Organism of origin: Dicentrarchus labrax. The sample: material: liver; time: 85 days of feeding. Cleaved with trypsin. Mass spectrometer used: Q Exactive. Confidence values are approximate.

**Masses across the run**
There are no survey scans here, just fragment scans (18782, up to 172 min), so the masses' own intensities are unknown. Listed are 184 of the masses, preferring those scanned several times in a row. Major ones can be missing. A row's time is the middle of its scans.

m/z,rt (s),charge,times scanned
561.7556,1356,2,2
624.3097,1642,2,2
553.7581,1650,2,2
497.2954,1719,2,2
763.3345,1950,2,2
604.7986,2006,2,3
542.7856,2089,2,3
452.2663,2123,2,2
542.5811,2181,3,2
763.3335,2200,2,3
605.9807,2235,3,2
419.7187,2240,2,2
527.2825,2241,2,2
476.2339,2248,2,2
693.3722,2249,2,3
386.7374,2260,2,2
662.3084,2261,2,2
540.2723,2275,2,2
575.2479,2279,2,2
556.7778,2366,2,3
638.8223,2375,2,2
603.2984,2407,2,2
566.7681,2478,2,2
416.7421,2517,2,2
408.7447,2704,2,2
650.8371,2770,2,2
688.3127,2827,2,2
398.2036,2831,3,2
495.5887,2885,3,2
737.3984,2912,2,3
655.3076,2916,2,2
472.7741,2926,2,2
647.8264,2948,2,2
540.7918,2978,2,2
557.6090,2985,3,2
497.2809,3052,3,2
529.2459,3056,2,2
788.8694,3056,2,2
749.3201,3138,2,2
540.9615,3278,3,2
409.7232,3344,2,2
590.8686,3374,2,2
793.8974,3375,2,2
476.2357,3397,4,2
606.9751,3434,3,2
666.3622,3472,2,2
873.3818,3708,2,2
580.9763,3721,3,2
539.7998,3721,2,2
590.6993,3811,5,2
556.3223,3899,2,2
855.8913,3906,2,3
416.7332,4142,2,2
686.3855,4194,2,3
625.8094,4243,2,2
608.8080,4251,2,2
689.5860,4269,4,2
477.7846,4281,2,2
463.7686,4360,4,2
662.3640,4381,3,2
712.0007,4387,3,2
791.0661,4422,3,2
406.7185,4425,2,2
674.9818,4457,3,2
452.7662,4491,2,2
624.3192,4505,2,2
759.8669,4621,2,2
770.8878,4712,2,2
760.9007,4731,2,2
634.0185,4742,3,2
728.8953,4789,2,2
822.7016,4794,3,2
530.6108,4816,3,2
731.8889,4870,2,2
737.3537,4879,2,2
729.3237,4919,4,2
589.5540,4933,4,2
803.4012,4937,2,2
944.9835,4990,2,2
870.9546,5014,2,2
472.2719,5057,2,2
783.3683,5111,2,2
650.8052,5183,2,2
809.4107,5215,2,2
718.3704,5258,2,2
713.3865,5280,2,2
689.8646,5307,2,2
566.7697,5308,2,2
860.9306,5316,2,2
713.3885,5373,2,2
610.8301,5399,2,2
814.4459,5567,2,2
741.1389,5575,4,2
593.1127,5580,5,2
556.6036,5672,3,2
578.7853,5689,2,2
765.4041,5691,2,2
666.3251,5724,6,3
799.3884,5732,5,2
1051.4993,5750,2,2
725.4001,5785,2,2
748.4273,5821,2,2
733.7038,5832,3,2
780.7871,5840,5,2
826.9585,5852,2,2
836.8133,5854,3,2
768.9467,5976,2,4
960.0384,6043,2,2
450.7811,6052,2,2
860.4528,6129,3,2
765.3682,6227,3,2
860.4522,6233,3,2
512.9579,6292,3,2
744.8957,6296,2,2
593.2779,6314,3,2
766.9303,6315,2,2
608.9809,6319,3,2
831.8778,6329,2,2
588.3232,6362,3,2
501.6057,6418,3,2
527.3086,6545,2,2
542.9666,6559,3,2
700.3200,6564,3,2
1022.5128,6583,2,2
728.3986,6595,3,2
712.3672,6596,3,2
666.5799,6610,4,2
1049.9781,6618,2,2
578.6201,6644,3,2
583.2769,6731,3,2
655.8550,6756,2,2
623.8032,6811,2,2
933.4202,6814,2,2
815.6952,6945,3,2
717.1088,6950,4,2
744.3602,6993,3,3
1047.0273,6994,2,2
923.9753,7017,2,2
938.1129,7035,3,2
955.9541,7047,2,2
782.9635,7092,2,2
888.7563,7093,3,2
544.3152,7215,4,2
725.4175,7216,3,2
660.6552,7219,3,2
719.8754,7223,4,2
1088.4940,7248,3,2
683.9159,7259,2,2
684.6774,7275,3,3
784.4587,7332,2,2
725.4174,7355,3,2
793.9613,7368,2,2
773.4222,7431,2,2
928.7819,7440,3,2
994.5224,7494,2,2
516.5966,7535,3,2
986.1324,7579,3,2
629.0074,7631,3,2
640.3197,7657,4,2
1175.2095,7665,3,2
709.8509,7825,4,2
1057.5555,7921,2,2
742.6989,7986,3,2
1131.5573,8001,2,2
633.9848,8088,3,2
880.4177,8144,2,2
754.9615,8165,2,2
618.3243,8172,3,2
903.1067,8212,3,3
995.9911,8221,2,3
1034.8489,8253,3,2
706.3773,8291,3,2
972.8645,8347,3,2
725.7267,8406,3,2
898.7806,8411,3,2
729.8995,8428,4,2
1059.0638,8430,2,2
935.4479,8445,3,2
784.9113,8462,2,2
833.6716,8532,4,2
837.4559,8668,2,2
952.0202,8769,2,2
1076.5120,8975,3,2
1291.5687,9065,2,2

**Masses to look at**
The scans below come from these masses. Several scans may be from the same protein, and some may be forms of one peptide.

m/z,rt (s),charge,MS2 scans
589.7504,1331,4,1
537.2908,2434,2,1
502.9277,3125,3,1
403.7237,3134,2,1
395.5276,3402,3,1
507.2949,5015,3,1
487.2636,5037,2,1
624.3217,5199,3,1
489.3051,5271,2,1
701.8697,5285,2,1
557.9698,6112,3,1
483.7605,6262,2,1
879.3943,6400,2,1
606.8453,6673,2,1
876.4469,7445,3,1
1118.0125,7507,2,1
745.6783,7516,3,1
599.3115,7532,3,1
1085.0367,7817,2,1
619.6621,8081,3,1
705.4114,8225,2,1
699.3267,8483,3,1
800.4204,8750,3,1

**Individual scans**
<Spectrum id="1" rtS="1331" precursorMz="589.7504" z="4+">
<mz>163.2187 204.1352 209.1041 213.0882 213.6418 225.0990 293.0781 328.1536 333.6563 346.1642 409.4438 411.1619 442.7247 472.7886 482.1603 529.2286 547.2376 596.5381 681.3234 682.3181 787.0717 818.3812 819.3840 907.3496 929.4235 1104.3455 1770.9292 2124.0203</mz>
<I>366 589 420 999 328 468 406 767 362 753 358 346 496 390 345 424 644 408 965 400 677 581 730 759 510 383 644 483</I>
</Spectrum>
Possible sequences:
  AHHSNMDNPDYQQHTDNFGK (confidence 90%)
From: ethanolamine-phosphate cytidylyltransferase (A0A8C4GQV5)
Matched peaks:
204.1352: y2
681.3234: y6
818.3812: y7
209.1041: b2
346.1642: b3
547.2376: b5
907.3496: b8
929.4235: y8-NH3
328.1536: b3-H2O
529.2286: b5-H2O
213.0882: internal PD
225.0990: internal HS

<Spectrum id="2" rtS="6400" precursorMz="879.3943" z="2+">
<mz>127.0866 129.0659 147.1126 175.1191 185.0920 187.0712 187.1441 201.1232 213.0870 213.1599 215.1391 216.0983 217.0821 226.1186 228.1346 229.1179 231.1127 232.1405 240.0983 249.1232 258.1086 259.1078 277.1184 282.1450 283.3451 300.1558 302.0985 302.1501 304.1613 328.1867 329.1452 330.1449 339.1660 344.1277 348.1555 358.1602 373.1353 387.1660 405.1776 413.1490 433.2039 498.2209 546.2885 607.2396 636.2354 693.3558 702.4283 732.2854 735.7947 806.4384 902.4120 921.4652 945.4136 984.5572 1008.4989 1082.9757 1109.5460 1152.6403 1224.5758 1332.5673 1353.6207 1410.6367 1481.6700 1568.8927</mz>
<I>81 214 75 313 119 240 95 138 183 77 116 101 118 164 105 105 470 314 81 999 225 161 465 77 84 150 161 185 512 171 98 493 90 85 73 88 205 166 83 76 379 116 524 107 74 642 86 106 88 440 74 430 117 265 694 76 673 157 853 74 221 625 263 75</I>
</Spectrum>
Possible sequences: unassigned

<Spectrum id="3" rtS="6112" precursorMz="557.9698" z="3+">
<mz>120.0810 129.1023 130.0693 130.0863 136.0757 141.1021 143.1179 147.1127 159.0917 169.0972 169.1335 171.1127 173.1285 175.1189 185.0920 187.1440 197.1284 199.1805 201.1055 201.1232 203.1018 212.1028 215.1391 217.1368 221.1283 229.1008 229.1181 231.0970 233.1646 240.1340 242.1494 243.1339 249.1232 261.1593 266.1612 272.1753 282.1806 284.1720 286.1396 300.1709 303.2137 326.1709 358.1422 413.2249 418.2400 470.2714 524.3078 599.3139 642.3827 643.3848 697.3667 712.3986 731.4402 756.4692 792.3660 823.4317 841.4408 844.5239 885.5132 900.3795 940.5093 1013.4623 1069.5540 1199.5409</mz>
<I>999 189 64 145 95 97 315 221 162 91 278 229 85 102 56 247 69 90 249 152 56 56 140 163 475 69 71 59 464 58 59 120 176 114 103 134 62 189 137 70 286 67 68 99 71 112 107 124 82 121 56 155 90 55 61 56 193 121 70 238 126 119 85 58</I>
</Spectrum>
Possible sequences:
  FLQTLEVELESVHK (confidence 99%)
From: Si:ch211-243g18.2 (si:ch211-243g18.2, A0A8C4I6J9)
Matched peaks:
147.1127: y1
284.1720: y2
470.2714: y4
599.3139: y5
712.3986: y6
841.4408: y7
940.5093: y8
1069.5540: y9
261.1593: b2
129.1023: y1-H2O
130.0863: y1-NH3
266.1612: y2-H2O
823.4317: y7-H2O
697.3667: y12-H2O++
233.1646: a2
120.0810: Imm-F

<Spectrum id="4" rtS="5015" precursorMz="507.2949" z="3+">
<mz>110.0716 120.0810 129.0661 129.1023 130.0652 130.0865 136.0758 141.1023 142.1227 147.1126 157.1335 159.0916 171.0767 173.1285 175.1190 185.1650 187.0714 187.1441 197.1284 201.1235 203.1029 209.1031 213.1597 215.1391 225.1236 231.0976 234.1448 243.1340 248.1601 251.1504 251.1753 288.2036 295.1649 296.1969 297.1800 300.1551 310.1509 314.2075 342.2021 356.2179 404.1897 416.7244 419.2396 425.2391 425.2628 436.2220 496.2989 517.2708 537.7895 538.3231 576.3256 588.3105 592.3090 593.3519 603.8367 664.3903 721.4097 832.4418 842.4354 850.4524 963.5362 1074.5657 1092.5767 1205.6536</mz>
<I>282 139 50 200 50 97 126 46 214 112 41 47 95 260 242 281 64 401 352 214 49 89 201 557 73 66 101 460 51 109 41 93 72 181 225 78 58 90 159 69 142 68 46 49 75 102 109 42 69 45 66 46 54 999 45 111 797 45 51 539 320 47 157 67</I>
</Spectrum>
Possible sequences: no confident match

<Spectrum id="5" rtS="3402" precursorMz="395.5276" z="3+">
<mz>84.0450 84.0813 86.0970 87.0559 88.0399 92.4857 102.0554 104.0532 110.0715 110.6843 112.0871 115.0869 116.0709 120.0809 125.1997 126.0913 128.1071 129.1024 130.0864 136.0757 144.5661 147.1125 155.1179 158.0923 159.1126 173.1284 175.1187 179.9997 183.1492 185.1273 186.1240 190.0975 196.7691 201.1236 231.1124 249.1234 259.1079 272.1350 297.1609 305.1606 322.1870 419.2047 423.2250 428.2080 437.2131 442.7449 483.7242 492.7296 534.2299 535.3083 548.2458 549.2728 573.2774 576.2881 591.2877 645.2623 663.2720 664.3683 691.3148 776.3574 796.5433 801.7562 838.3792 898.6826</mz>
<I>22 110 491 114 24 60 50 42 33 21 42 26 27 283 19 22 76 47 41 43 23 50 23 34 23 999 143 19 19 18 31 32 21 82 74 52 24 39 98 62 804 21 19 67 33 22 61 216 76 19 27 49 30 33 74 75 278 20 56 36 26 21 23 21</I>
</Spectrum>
Possible sequences:
  SLEFDRDFR (confidence 99%)
From: Unconventional myosin-Id (A0A8P4KMM1)
Matched peaks:
175.1187: y1
322.1870: y2
437.2131: y3
297.1609: y4++
428.2080: y6++
492.7296: y7++
549.2728: y8++
201.1236: b2
158.0923: y1-NH3
305.1606: y2-NH3
419.2047: y3-H2O
576.2881: y4-NH3
691.3148: y5-NH3
838.3792: y6-NH3
483.7242: y7-H2O++
173.1284: a2
272.1350: internal DR
534.2299: internal FDRD
548.2458: internal EFDR
84.0450: Imm-E-H2O
86.0970: Imm-L/I
88.0399: Imm-D
102.0554: Imm-E
112.0871: Imm-R-NH3
120.0809: Imm-F

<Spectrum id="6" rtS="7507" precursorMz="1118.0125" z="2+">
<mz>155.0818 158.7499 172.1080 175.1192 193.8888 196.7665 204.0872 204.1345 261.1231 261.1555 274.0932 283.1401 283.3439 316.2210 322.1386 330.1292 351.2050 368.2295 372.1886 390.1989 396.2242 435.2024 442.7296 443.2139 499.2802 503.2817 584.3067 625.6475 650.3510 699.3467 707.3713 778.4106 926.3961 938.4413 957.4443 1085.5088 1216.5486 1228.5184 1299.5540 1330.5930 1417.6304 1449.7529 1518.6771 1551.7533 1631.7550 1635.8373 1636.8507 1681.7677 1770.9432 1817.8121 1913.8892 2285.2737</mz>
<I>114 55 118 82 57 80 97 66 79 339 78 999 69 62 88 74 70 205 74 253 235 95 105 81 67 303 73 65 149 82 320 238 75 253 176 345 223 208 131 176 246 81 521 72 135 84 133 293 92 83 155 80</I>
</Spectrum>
Possible sequences:
  SAYPGQITSNMFC[+57.0215]AGFLEGGK (confidence 99%)
From: trypsin (LOC127366573, A0A8C4F9G2)
Matched peaks:
204.1345: y2
261.1555: y3
390.1989: y4
503.2817: y5
650.3510: y6
707.3713: y7
778.4106: y8
938.4413: y9
1085.5088: y10
1216.5486: y11
1330.5930: y12
1417.6304: y13
1518.6771: y14
1631.7550: y15
1913.8892: y18
957.4443: y18++
322.1386: b3
372.1886: y4-H2O
699.3467: b7-H2O
155.0818: internal PG
261.1231: internal YP
283.1401: internal PGQ
396.2242: internal PGQI
584.3067: internal PGQITS

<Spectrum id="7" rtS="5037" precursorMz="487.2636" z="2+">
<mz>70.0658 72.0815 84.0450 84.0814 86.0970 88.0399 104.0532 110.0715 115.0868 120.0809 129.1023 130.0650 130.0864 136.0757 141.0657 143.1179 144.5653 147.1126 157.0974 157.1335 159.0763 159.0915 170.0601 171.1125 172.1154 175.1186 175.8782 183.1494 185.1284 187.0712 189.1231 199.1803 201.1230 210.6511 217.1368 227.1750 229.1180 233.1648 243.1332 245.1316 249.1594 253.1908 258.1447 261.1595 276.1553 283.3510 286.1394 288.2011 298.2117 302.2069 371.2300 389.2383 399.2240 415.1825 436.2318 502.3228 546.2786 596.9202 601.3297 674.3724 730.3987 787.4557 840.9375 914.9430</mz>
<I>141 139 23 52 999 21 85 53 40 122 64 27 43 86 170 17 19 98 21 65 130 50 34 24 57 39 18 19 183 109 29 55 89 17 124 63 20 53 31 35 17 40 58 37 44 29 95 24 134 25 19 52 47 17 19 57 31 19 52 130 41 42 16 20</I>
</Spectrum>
Possible sequences:
  ADLGDLLEK (confidence 99%)
From: Protein O-glucosyltransferase 2 (poglut2, A0A8P4KR68)
Matched peaks:
147.1126: y1
276.1553: y2
389.2383: y3
502.3228: y4
674.3724: y6
787.4557: y7
187.0712: b2
129.1023: y1-H2O
130.0864: y1-NH3
258.1447: y2-H2O
371.2300: y3-H2O
159.0763: a2
286.1394: internal DLG
399.2240: internal LGDL
84.0450: Imm-E-H2O
84.0814: Imm-K-NH3
86.0970: Imm-L/I
88.0399: Imm-D

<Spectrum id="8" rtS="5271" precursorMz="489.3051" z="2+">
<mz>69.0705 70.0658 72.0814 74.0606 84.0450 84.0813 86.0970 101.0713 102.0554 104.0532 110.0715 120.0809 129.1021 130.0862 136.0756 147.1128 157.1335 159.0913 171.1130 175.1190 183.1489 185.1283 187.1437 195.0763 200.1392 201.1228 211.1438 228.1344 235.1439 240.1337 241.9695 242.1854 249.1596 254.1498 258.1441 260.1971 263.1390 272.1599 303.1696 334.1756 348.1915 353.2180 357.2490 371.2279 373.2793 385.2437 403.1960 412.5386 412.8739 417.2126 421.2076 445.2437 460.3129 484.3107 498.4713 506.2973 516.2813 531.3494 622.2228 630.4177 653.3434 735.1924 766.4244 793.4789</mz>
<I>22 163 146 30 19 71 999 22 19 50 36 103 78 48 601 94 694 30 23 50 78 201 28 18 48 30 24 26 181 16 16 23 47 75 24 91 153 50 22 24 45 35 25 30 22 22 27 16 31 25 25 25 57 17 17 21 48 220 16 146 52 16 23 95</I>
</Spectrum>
Possible sequences:
  IAYSILGLK (confidence 85%)
  something else (confidence 15%)
From: receptor protein-tyrosine kinase (epha2b, A0A8C4EFI4)
Matched peaks:
147.1128: y1
260.1971: y2
630.4177: y6
793.4789: y7
185.1283: b2
348.1915: b3
129.1021: y1-H2O
130.0862: y1-NH3
242.1854: y2-H2O
417.2126: b4-H2O
157.1335: a2
171.1130: internal LG
201.1228: internal SI
371.2279: internal SILG
84.0813: Imm-K-NH3
86.0970: Imm-L/I
136.0756: Imm-Y

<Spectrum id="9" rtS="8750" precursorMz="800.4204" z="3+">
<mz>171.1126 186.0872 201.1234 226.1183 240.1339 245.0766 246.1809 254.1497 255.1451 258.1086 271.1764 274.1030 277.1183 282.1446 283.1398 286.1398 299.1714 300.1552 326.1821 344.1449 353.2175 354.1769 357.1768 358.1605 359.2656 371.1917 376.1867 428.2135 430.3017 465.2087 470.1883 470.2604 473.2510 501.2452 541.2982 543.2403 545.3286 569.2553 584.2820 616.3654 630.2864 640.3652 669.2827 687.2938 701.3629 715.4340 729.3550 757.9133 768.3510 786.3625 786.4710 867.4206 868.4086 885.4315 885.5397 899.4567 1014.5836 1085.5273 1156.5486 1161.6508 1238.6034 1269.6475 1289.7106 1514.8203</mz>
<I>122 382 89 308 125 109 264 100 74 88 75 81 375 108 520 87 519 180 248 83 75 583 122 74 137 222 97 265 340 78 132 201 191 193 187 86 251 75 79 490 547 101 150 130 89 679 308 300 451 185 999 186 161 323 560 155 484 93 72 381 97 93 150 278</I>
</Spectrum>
Possible sequences:
  NAIEDGSVVPGAGAFEVAVADALVK (confidence 99%)
From: T-complex protein 1 subunit zeta (cct6a, A0A8C4IQT0)
Matched peaks:
246.1809: y2
359.2656: y3
430.3017: y4
545.3286: y5
616.3654: y6
715.4340: y7
786.4710: y8
885.5397: y9
1014.5836: y10
1161.6508: y11
1289.7106: y13
1514.8203: y16
757.9133: y16++
186.0872: b2
299.1714: b3
428.2135: b4
543.2403: b5
687.2938: b7
786.3625: b8
885.4315: b9
1238.6034: b14
282.1446: b3-NH3
669.2827: b7-H2O
768.3510: b8-H2O
867.4206: b9-H2O
868.4086: b9-NH3
271.1764: a3
171.1126: internal VA
226.1183: internal PGA
245.0766: internal ED
254.1497: internal VPG
258.1086: internal ADA
277.1183: internal FE
283.1398: internal PGAG
286.1398: internal VAD
300.1552: internal EVA
353.2175: internal VVPG
354.1769: internal PGAGA
357.1768: internal AVAD
358.1605: internal IED
371.1917: internal ADAL
376.1867: internal FEV
501.2452: internal PGAGAF

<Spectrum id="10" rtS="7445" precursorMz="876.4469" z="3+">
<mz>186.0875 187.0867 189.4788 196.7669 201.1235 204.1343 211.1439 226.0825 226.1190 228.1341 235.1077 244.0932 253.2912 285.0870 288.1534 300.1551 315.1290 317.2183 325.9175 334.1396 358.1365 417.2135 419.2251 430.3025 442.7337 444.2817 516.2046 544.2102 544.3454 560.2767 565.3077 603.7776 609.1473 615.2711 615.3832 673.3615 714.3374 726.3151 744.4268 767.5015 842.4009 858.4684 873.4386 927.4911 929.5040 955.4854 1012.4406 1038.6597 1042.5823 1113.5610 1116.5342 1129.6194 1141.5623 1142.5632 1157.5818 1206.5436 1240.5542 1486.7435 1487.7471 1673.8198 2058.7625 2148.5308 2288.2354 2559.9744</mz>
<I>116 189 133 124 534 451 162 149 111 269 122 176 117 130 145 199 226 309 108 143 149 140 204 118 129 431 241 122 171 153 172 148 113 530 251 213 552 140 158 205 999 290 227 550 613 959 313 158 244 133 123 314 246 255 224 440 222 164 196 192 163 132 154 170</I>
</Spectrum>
Possible sequences: no confident match

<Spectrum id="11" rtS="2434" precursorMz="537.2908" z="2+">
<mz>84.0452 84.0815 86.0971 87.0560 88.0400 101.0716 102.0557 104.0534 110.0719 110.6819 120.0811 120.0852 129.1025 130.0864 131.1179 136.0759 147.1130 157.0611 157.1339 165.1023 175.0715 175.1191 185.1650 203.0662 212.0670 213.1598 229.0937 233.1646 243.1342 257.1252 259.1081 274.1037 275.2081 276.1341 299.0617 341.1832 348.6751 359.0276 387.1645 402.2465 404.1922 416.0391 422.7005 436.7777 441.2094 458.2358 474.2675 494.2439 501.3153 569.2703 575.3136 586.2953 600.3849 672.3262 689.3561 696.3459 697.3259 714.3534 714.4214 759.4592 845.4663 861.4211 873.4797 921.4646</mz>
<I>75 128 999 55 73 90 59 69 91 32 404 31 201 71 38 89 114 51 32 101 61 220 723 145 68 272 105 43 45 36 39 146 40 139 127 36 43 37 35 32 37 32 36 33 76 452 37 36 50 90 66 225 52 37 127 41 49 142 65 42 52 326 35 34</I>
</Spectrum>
Possible sequences:
  VIFQQPGER (confidence 99%)
From: Unconventional myosin-Id (A0A8P4KMM1)
Matched peaks:
175.1191: y1
458.2358: y4
586.2953: y5
714.3534: y6
861.4211: y7
213.1598: b2
441.2094: y4-NH3
569.2703: y5-NH3
696.3459: y6-H2O
697.3259: y6-NH3
348.6751: y6-H2O++
422.7005: y7-NH3++
185.1650: a2
257.1252: internal QQ
276.1341: internal FQ
404.1922: internal FQQ
84.0452: Imm-E-H2O
86.0971: Imm-L/I
101.0716: Imm-Q
102.0557: Imm-E
120.0811: Imm-F
Probably mixed in: SDALNTAIDR, charge 2, m/z 538.27; its peaks: b2 203.0662, b3 274.1037, y4 474.2675, y5 575.3136, y6 689.3561, y8 873.4797

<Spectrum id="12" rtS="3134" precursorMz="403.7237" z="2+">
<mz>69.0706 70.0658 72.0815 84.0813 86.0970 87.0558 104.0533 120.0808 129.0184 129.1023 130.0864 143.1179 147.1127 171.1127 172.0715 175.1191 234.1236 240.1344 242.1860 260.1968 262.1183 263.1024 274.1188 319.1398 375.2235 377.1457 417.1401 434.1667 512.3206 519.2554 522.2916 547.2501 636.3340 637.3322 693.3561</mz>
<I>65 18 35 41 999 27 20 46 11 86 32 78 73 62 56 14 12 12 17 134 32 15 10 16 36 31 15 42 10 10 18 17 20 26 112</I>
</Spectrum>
Possible sequences:
  IGNFDLK (confidence 99%)
From: Delta(14)-sterol reductase TM7SF2 (A0A8C4I4B1)
Matched peaks:
147.1127: y1
260.1968: y2
375.2235: y3
522.2916: y4
636.3340: y5
693.3561: y6
171.1127: b2
547.2501: b5
129.1023: y1-H2O
130.0864: y1-NH3
242.1860: y2-H2O
143.1179: a2
519.2554: a5
172.0715: internal GN
234.1236: internal NF-CO
262.1183: internal NF
263.1024: internal FD
319.1398: internal GNF
377.1457: internal NFD
434.1667: internal GNFD
84.0813: Imm-K-NH3
86.0970: Imm-L/I
87.0558: Imm-N
120.0808: Imm-F

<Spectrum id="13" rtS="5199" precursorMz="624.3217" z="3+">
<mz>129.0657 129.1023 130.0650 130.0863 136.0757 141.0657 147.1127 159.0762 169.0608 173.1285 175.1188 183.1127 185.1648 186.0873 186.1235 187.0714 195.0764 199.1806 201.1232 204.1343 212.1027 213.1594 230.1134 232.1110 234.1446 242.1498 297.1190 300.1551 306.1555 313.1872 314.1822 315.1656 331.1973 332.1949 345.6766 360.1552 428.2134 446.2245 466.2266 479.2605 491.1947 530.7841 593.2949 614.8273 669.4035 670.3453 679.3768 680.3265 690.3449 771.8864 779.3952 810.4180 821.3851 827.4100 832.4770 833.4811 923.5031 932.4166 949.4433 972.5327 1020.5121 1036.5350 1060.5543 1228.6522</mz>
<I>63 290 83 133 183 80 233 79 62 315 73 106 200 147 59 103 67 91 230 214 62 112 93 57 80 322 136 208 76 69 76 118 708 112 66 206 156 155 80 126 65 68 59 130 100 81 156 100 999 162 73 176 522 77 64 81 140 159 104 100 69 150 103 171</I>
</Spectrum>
Possible sequences:
  VTQGQEPAHLMSLFQGK (confidence 99%)
From: Macrophage-capping protein (A0A8C4EQR8)
Matched peaks:
147.1127: y1
204.1343: y2
332.1949: y3
479.2605: y4
679.3768: y6
810.4180: y7
923.5031: y8
1060.5543: y9
530.7841: y9++
1228.6522: y11
614.8273: y11++
771.8864: y14++
201.1232: b2
129.1023: y1-H2O
130.0863: y1-NH3
186.1235: y2-H2O
314.1822: y3-H2O
315.1656: y3-NH3
670.3453: y12-H2O++
827.4100: y15-NH3++
183.1127: b2-H2O
173.1285: a2
306.1555: internal PAH

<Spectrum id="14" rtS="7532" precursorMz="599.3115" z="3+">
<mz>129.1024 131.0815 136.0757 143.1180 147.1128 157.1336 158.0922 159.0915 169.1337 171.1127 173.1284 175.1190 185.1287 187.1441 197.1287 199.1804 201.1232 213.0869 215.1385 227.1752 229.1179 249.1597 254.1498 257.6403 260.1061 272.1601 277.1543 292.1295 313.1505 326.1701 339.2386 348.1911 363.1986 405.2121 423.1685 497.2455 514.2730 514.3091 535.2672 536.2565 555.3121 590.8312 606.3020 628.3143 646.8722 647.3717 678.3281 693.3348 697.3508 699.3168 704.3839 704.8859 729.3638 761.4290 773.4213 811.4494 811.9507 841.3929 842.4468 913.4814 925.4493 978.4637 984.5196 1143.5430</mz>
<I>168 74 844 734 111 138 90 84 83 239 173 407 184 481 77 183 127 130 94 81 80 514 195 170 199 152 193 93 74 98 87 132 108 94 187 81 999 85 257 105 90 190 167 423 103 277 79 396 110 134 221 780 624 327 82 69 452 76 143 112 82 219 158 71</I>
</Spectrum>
Possible sequences:
  YIMQYIAAITNPNQR (confidence 99%)
From: Unconventional myosin-Id (A0A8P4KMM1)
Matched peaks:
175.1190: y1
514.2730: y4
257.6403: y4++
628.3143: y5
729.3638: y6
842.4468: y7
913.4814: y8
984.5196: y9
277.1543: b2
536.2565: b4
699.3168: b5
158.0922: y1-NH3
497.2455: y4-NH3
249.1597: a2
313.1505: internal TNP
348.1911: internal YIA
405.2121: internal QYI
423.1685: internal MQY
136.0757: Imm-Y

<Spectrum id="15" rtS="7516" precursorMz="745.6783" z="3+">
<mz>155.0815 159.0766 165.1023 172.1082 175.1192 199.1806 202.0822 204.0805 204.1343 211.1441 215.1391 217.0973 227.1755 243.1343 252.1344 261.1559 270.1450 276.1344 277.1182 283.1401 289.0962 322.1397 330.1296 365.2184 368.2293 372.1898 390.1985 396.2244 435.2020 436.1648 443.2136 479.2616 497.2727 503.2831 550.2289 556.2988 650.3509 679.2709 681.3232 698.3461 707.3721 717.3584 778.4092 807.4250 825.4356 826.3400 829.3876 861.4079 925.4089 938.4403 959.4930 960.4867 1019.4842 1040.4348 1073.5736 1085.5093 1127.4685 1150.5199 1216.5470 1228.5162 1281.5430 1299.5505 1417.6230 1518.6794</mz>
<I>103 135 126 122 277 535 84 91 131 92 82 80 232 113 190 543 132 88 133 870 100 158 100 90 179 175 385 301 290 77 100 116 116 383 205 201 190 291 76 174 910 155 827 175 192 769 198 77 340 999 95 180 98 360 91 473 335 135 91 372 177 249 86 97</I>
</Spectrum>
The same neutral mass as scan 6, at another charge and at about the same time. Shared peaks include scan 6's y6, y7, y8, y9, y10, y11, y13 and y14.
Possible sequences:
  SAYPGQITSNMFC[+57.0215]AGFLEGGK (confidence 99%)
From: trypsin (LOC127366573, A0A8C4F9G2)
Matched peaks:
204.1343: y2
261.1559: y3
390.1985: y4
503.2831: y5
650.3509: y6
707.3721: y7
778.4092: y8
938.4403: y9
1085.5093: y10
1216.5470: y11
1417.6230: y13
1518.6794: y14
159.0766: b2
322.1397: b3
717.3584: b7
1019.4842: b10
1150.5199: b11
372.1898: y4-H2O
276.1344: internal AGF
283.1401: internal PGQ
289.0962: internal C[+57.0215]AG
396.2244: internal PGQI
436.1648: internal FC[+57.0215]AG
497.2727: internal PGQIT

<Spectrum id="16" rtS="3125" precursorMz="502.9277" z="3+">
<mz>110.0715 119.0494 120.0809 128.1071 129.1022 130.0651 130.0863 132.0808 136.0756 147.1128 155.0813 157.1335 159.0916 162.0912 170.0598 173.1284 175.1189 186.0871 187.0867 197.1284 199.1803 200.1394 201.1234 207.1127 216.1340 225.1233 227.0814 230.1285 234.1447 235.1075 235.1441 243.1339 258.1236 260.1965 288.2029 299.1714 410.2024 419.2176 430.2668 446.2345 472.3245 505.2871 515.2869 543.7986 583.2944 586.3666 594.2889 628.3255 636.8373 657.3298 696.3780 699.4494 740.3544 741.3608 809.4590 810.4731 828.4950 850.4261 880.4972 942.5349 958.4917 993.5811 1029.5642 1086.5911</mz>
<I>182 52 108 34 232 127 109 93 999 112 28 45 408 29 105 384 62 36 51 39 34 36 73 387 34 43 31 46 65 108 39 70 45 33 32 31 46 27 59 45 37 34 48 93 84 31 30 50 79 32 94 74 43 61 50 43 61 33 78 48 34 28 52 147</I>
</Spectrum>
Possible sequences:
  YAWGSNELRPVSK (confidence 99%)
From: alpha-1,2-Mannosidase (man1a1, A0A8P4KGP2)
Matched peaks:
147.1128: y1
234.1447: y2
430.2668: y4
586.3666: y5
699.4494: y6
828.4950: y7
942.5349: y8
1029.5642: y9
515.2869: y9++
1086.5911: y10
543.7986: y10++
636.8373: y11++
235.1075: b2
129.1022: y1-H2O
130.0863: y1-NH3
216.1340: y2-H2O
207.1127: a2
197.1284: internal PV
225.1233: internal EL-H2O
230.1285: internal AW-CO
243.1339: internal EL
258.1236: internal AW
136.0756: Imm-Y
159.0916: Imm-W

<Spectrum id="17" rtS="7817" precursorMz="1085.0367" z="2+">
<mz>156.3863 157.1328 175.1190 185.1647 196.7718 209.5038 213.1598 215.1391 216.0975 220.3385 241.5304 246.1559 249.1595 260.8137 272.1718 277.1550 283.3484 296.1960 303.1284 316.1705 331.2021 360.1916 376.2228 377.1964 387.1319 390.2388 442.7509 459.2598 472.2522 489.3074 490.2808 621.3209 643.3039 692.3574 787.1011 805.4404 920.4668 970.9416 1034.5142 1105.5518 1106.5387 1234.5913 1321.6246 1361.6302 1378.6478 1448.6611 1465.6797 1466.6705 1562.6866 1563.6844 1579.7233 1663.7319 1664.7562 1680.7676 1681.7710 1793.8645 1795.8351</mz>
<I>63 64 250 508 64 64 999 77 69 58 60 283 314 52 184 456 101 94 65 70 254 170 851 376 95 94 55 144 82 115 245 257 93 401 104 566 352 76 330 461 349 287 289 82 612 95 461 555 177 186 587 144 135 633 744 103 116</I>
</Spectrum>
Possible sequences:
  VIYLTNSGSEANDLAMLMAR (confidence 99%)
From: Alanine--glyoxylate aminotransferase 2, mitochondrial (LOC127370292, A0A8C4HAX1)
Matched peaks:
175.1190: y1
246.1559: y2
377.1964: y3
490.2808: y4
621.3209: y5
692.3574: y6
805.4404: y7
920.4668: y8
1034.5142: y9
1105.5518: y10
1234.5913: y11
1321.6246: y12
1378.6478: y13
1465.6797: y14
1579.7233: y15
1680.7676: y16
1793.8645: y17
213.1598: b2
376.2228: b3
489.3074: b4
1361.6302: y13-NH3
1448.6611: y14-NH3
1562.6866: y15-NH3
1663.7319: y16-NH3
185.1647: a2
215.1391: internal LT
216.0975: internal TN
249.1595: internal IY-CO
277.1550: internal IY
303.1284: internal TNS
316.1705: internal LAM
390.2388: internal IYL
1466.6705: y14 13C
1563.6844: y15-NH3 13C
1681.7710: y16 13C

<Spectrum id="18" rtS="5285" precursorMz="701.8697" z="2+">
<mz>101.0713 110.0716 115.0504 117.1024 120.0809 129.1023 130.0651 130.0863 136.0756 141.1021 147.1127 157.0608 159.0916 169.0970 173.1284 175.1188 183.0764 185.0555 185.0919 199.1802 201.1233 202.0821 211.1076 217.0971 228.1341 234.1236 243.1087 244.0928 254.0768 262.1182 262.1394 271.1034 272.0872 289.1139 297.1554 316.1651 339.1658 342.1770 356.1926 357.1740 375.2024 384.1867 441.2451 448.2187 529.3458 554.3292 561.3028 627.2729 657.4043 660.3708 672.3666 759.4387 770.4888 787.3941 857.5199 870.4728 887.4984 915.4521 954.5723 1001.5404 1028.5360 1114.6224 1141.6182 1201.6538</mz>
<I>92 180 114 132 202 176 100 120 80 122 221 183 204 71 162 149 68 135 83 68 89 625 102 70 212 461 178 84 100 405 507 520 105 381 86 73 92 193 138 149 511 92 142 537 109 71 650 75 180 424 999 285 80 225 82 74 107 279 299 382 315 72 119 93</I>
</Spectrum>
Possible sequences:
  SNSLNQVVLWDK (confidence 99%)
From: Signal peptidase complex subunit 3 (spcs3, A0A8C4EYU1)
Matched peaks:
147.1127: y1
262.1394: y2
448.2187: y3
561.3028: y4
660.3708: y5
759.4387: y6
887.4984: y7
1001.5404: y8
1114.6224: y9
1201.6538: y10
202.0821: b2
289.1139: b3
129.1023: y1-H2O
130.0863: y1-NH3
870.4728: y7-NH3
185.0555: b2-NH3
271.1034: b3-H2O
272.0872: b3-NH3
384.1867: b4-H2O
627.2729: b6-NH3
173.1284: internal SL-CO
201.1233: internal SL
243.1087: internal NQ
342.1770: internal NQV
441.2451: internal NQVV
101.0713: Imm-Q
159.0916: Imm-W
Probably mixed in: VQQAELHTGALPSIQAVALR, charge 3, m/z 701.40; its peaks: y1 175.1188, b2 228.1341, b3 356.1926, y5 529.3458, y6 657.4043, y7 770.4888, y8 857.5199, y9 954.5723

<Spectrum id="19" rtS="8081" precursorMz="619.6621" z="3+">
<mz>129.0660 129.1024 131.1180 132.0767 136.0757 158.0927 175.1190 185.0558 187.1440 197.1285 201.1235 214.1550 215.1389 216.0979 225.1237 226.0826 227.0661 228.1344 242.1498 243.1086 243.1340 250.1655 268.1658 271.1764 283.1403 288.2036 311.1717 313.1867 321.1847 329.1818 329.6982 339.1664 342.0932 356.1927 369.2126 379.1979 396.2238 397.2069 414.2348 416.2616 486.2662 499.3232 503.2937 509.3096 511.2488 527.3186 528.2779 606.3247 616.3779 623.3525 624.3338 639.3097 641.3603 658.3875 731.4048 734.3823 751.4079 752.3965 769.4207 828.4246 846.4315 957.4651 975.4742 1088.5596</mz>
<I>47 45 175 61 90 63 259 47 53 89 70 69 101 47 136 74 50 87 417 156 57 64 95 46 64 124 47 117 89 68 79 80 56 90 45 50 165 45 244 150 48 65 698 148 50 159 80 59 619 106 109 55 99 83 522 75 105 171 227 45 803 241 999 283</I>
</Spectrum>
Possible sequences:
  LQATLNQLEDDLSQLR (confidence 99%)
From: Si:ch211-243g18.2 (si:ch211-243g18.2, A0A8C4I6J9)
Matched peaks:
175.1190: y1
288.2036: y2
416.2616: y3
503.2937: y4
616.3779: y5
731.4048: y6
846.4315: y7
975.4742: y8
1088.5596: y9
242.1498: b2
313.1867: b3
414.2348: b4
527.3186: b5
641.3603: b6
769.4207: b7
158.0927: y1-NH3
271.1764: y2-NH3
486.2662: y4-NH3
828.4246: y7-H2O
957.4651: y8-H2O
225.1237: b2-NH3
396.2238: b4-H2O
397.2069: b4-NH3
509.3096: b5-H2O
623.3525: b6-H2O
624.3338: b6-NH3
751.4079: b7-H2O
752.3965: b7-NH3
214.1550: a2
499.3232: a5
187.1440: internal TL-CO
197.1285: internal TL-H2O
201.1235: internal LS
215.1389: internal TL
216.0979: internal SQ
228.1344: internal LN
243.1086: internal NQ
243.1340: internal LE
311.1717: internal TLN-H2O
329.1818: internal TLN
356.1927: internal LNQ

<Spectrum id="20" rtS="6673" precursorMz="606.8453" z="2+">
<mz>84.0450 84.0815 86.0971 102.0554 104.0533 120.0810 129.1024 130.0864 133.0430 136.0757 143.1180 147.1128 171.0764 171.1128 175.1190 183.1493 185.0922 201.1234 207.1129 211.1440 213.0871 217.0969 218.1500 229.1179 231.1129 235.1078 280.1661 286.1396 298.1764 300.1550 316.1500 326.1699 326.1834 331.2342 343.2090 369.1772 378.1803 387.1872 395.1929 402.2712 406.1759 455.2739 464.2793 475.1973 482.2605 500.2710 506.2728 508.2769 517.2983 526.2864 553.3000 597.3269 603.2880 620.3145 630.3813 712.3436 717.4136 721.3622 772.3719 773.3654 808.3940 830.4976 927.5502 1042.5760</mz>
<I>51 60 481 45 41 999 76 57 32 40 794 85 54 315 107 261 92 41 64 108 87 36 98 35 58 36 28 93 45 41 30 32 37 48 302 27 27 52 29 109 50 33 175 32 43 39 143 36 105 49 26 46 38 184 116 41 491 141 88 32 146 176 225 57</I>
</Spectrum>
Possible sequences:
  GIDPLSLDALAK (confidence 99%)
From: T-complex protein 1 subunit zeta (cct6a, A0A8C4IQT0)
Matched peaks:
147.1128: y1
218.1500: y2
331.2342: y3
402.2712: y4
517.2983: y5
630.3813: y6
717.4136: y7
830.4976: y8
927.5502: y9
464.2793: y9++
1042.5760: y10
171.1128: b2
286.1396: b3
129.1024: y1-H2O
130.0864: y1-NH3
201.1234: y2-NH3
500.2710: y5-NH3
455.2739: y9-H2O++
143.1180: a2
183.1493: internal PL-CO
185.0922: internal DP-CO
211.1440: internal PL
213.0871: internal DP
229.1179: internal ID
280.1661: internal PLS-H2O
298.1764: internal PLS
300.1550: internal LDA
316.1500: internal SLD
326.1699: internal IDP
387.1872: internal SLDA
526.2864: internal PLSLD
597.3269: internal PLSLDA
84.0815: Imm-K-NH3
86.0971: Imm-L/I

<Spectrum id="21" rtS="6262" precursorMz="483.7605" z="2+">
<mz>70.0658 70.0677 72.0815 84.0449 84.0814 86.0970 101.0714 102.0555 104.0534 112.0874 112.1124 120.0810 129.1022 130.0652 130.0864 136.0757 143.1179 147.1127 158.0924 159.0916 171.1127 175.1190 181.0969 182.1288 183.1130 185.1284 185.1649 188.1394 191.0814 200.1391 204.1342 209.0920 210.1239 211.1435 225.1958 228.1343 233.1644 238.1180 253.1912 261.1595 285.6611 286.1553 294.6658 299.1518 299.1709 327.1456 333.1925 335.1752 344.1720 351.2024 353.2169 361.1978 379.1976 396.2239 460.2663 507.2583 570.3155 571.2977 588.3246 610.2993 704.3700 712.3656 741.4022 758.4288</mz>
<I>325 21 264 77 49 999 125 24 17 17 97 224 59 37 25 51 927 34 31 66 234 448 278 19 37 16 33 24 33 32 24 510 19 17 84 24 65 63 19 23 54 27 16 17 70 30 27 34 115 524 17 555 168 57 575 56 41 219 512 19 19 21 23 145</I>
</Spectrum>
Possible sequences:
  [-17.0265]-QPGLQVWR (confidence 99%)
From: Macrophage-capping protein (A0A8C4EQR8)
Matched peaks:
175.1190: y1
361.1978: y2
460.2663: y3
588.3246: y4
294.6658: y4++
758.4288: y6
209.0920: b2
379.1976: b4
507.2583: b5
158.0924: y1-NH3
344.1720: y2-NH3
570.3155: y4-H2O
571.2977: y4-NH3
286.1553: y4-NH3++
741.4022: y6-NH3
191.0814: b2-H2O
84.0449: a1
181.0969: a2
238.1180: a3
351.2024: a4
143.1179: internal GL-CO
171.1127: internal GL
200.1391: internal QV-CO
228.1343: internal QV
299.1709: internal GLQ
396.2239: internal PGLQ
70.0658: Imm-P
72.0815: Imm-V
86.0970: Imm-L/I
101.0714: Imm-Q
112.0874: Imm-R-NH3
159.0916: Imm-W

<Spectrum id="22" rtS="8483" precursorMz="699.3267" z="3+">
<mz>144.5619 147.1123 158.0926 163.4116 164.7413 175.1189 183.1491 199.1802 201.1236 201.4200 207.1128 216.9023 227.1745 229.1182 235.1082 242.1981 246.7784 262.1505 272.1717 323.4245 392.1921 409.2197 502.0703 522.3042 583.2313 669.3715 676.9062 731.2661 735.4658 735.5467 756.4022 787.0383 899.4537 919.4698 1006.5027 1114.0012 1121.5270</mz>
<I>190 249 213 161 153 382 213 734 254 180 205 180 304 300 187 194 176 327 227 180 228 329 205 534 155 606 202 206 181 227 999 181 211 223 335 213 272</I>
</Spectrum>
Possible sequences:
  LLDSDGTC[+57.0215]LDSYSFIFSR (confidence 99%)
From: Plasma retinol-binding protein II (RETB1, E6ZHA0)
Matched peaks:
175.1189: y1
262.1505: y2
409.2197: y3
522.3042: y4
669.3715: y5
756.4022: y6
919.4698: y7
1006.5027: y8
1121.5270: y9
227.1745: b2
158.0926: y1-NH3
392.1921: y3-NH3
199.1802: a2
201.1236: internal LD-CO
207.1128: internal SF-CO
229.1182: internal LD
235.1082: internal SF

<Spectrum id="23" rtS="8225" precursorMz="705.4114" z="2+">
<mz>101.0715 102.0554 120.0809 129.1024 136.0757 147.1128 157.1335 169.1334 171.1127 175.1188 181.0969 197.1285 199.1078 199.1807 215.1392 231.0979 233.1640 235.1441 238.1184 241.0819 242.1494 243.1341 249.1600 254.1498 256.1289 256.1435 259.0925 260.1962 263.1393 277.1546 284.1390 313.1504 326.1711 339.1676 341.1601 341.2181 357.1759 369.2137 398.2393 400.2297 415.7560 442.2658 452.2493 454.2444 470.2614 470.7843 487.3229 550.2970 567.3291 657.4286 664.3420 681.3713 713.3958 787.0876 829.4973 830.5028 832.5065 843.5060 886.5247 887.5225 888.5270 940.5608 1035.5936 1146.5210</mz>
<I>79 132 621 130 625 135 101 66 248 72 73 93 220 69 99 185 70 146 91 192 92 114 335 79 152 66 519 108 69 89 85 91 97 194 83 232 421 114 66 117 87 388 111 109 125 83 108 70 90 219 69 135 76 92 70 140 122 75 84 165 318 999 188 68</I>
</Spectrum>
Possible sequences:
  TPTGIPWGLLNLK (confidence 95%)
From: alpha-1,2-Mannosidase (man1a1, A0A8P4KGP2)
Matched peaks:
147.1128: y1
260.1962: y2
487.3229: y4
657.4286: y6
843.5060: y7
940.5608: y8
470.7843: y8++
199.1078: b2
357.1759: b4
470.2614: b5
129.1024: y1-H2O
181.0969: b2-H2O
339.1676: b4-H2O
452.2493: b5-H2O
171.1127: a2
442.2658: a5
238.1184: internal PTG-H2O
256.1289: internal PTG
341.1601: internal PWG
341.2181: internal LLN
369.2137: internal PTGI
398.2393: internal GLLN
454.2444: internal GIPW
567.3291: internal PWGLL
681.3713: internal PWGLLN

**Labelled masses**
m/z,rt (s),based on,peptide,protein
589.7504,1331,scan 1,AHHSNMDNPDYQQHTDNFGK,ethanolamine-phosphate cytidylyltransferase (A0A8C4GQV5)
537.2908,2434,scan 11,VIFQQPGER,Unconventional myosin-Id (A0A8P4KMM1)
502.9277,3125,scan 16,YAWGSNELRPVSK,man1a1
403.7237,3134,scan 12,IGNFDLK,Delta(14)-sterol reductase TM7SF2 (A0A8C4I4B1)
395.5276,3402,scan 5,SLEFDRDFR,Unconventional myosin-Id (A0A8P4KMM1)
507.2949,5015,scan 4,no label,-
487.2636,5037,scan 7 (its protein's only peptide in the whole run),ADLGDLLEK,poglut2 (rests on one peptide)
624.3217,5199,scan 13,VTQGQEPAHLMSLFQGK,Macrophage-capping protein (A0A8C4EQR8)
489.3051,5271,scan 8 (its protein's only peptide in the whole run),IAYSILGLK,epha2b (rests on one peptide)
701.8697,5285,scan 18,SNSLNQVVLWDK,spcs3
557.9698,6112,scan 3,FLQTLEVELESVHK,si:ch211-243g18.2
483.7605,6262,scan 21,[-17.0265]-QPGLQVWR,Macrophage-capping protein (A0A8C4EQR8)
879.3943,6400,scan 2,no label,-
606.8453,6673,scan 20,GIDPLSLDALAK,cct6a
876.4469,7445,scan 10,no label,-
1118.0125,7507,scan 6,SAYPGQITSNMFC[+57.0215]AGFLEGGK,trypsin (A0A8C4F9G2)
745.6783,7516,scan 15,SAYPGQITSNMFC[+57.0215]AGFLEGGK,trypsin (A0A8C4F9G2)
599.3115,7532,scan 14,YIMQYIAAITNPNQR,Unconventional myosin-Id (A0A8P4KMM1)
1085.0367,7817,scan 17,VIYLTNSGSEANDLAMLMAR,"Alanine--glyoxylate aminotransferase 2, mitochondrial (A0A8C4HAX1)"
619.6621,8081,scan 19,LQATLNQLEDDLSQLR,si:ch211-243g18.2
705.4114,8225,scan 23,TPTGIPWGLLNLK,man1a1
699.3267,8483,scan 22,LLDSDGTC[+57.0215]LDSYSFIFSR,RETB1
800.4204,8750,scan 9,NAIEDGSVVPGAGAFEVAVADALVK,cct6a

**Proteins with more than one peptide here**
- Scans 3 and 19: 2 peptides of Si:ch211-243g18.2 (si:ch211-243g18.2, A0A8C4I6J9). These scans cover residues 294-307 and 330-345 of its 428 residues.
- Scans 5, 11 and 14: 3 peptides of Unconventional myosin-Id (A0A8P4KMM1). These scans cover residues 102-116, 179-187 and 484-492 of its 992 residues.
- Scans 9 and 20: 2 peptides of T-complex protein 1 subunit zeta (cct6a, A0A8C4IQT0). These scans cover residues 296-307 and 400-424 of its 531 residues.
- Scans 13 and 21: 2 peptides of Macrophage-capping protein (A0A8C4EQR8). These scans cover residues 54-61 and 506-522 of its 759 residues.
- Scans 16 and 23: 2 peptides of alpha-1,2-Mannosidase (man1a1, A0A8P4KGP2). These scans cover residues 182-194 and 287-299 of its 622 residues.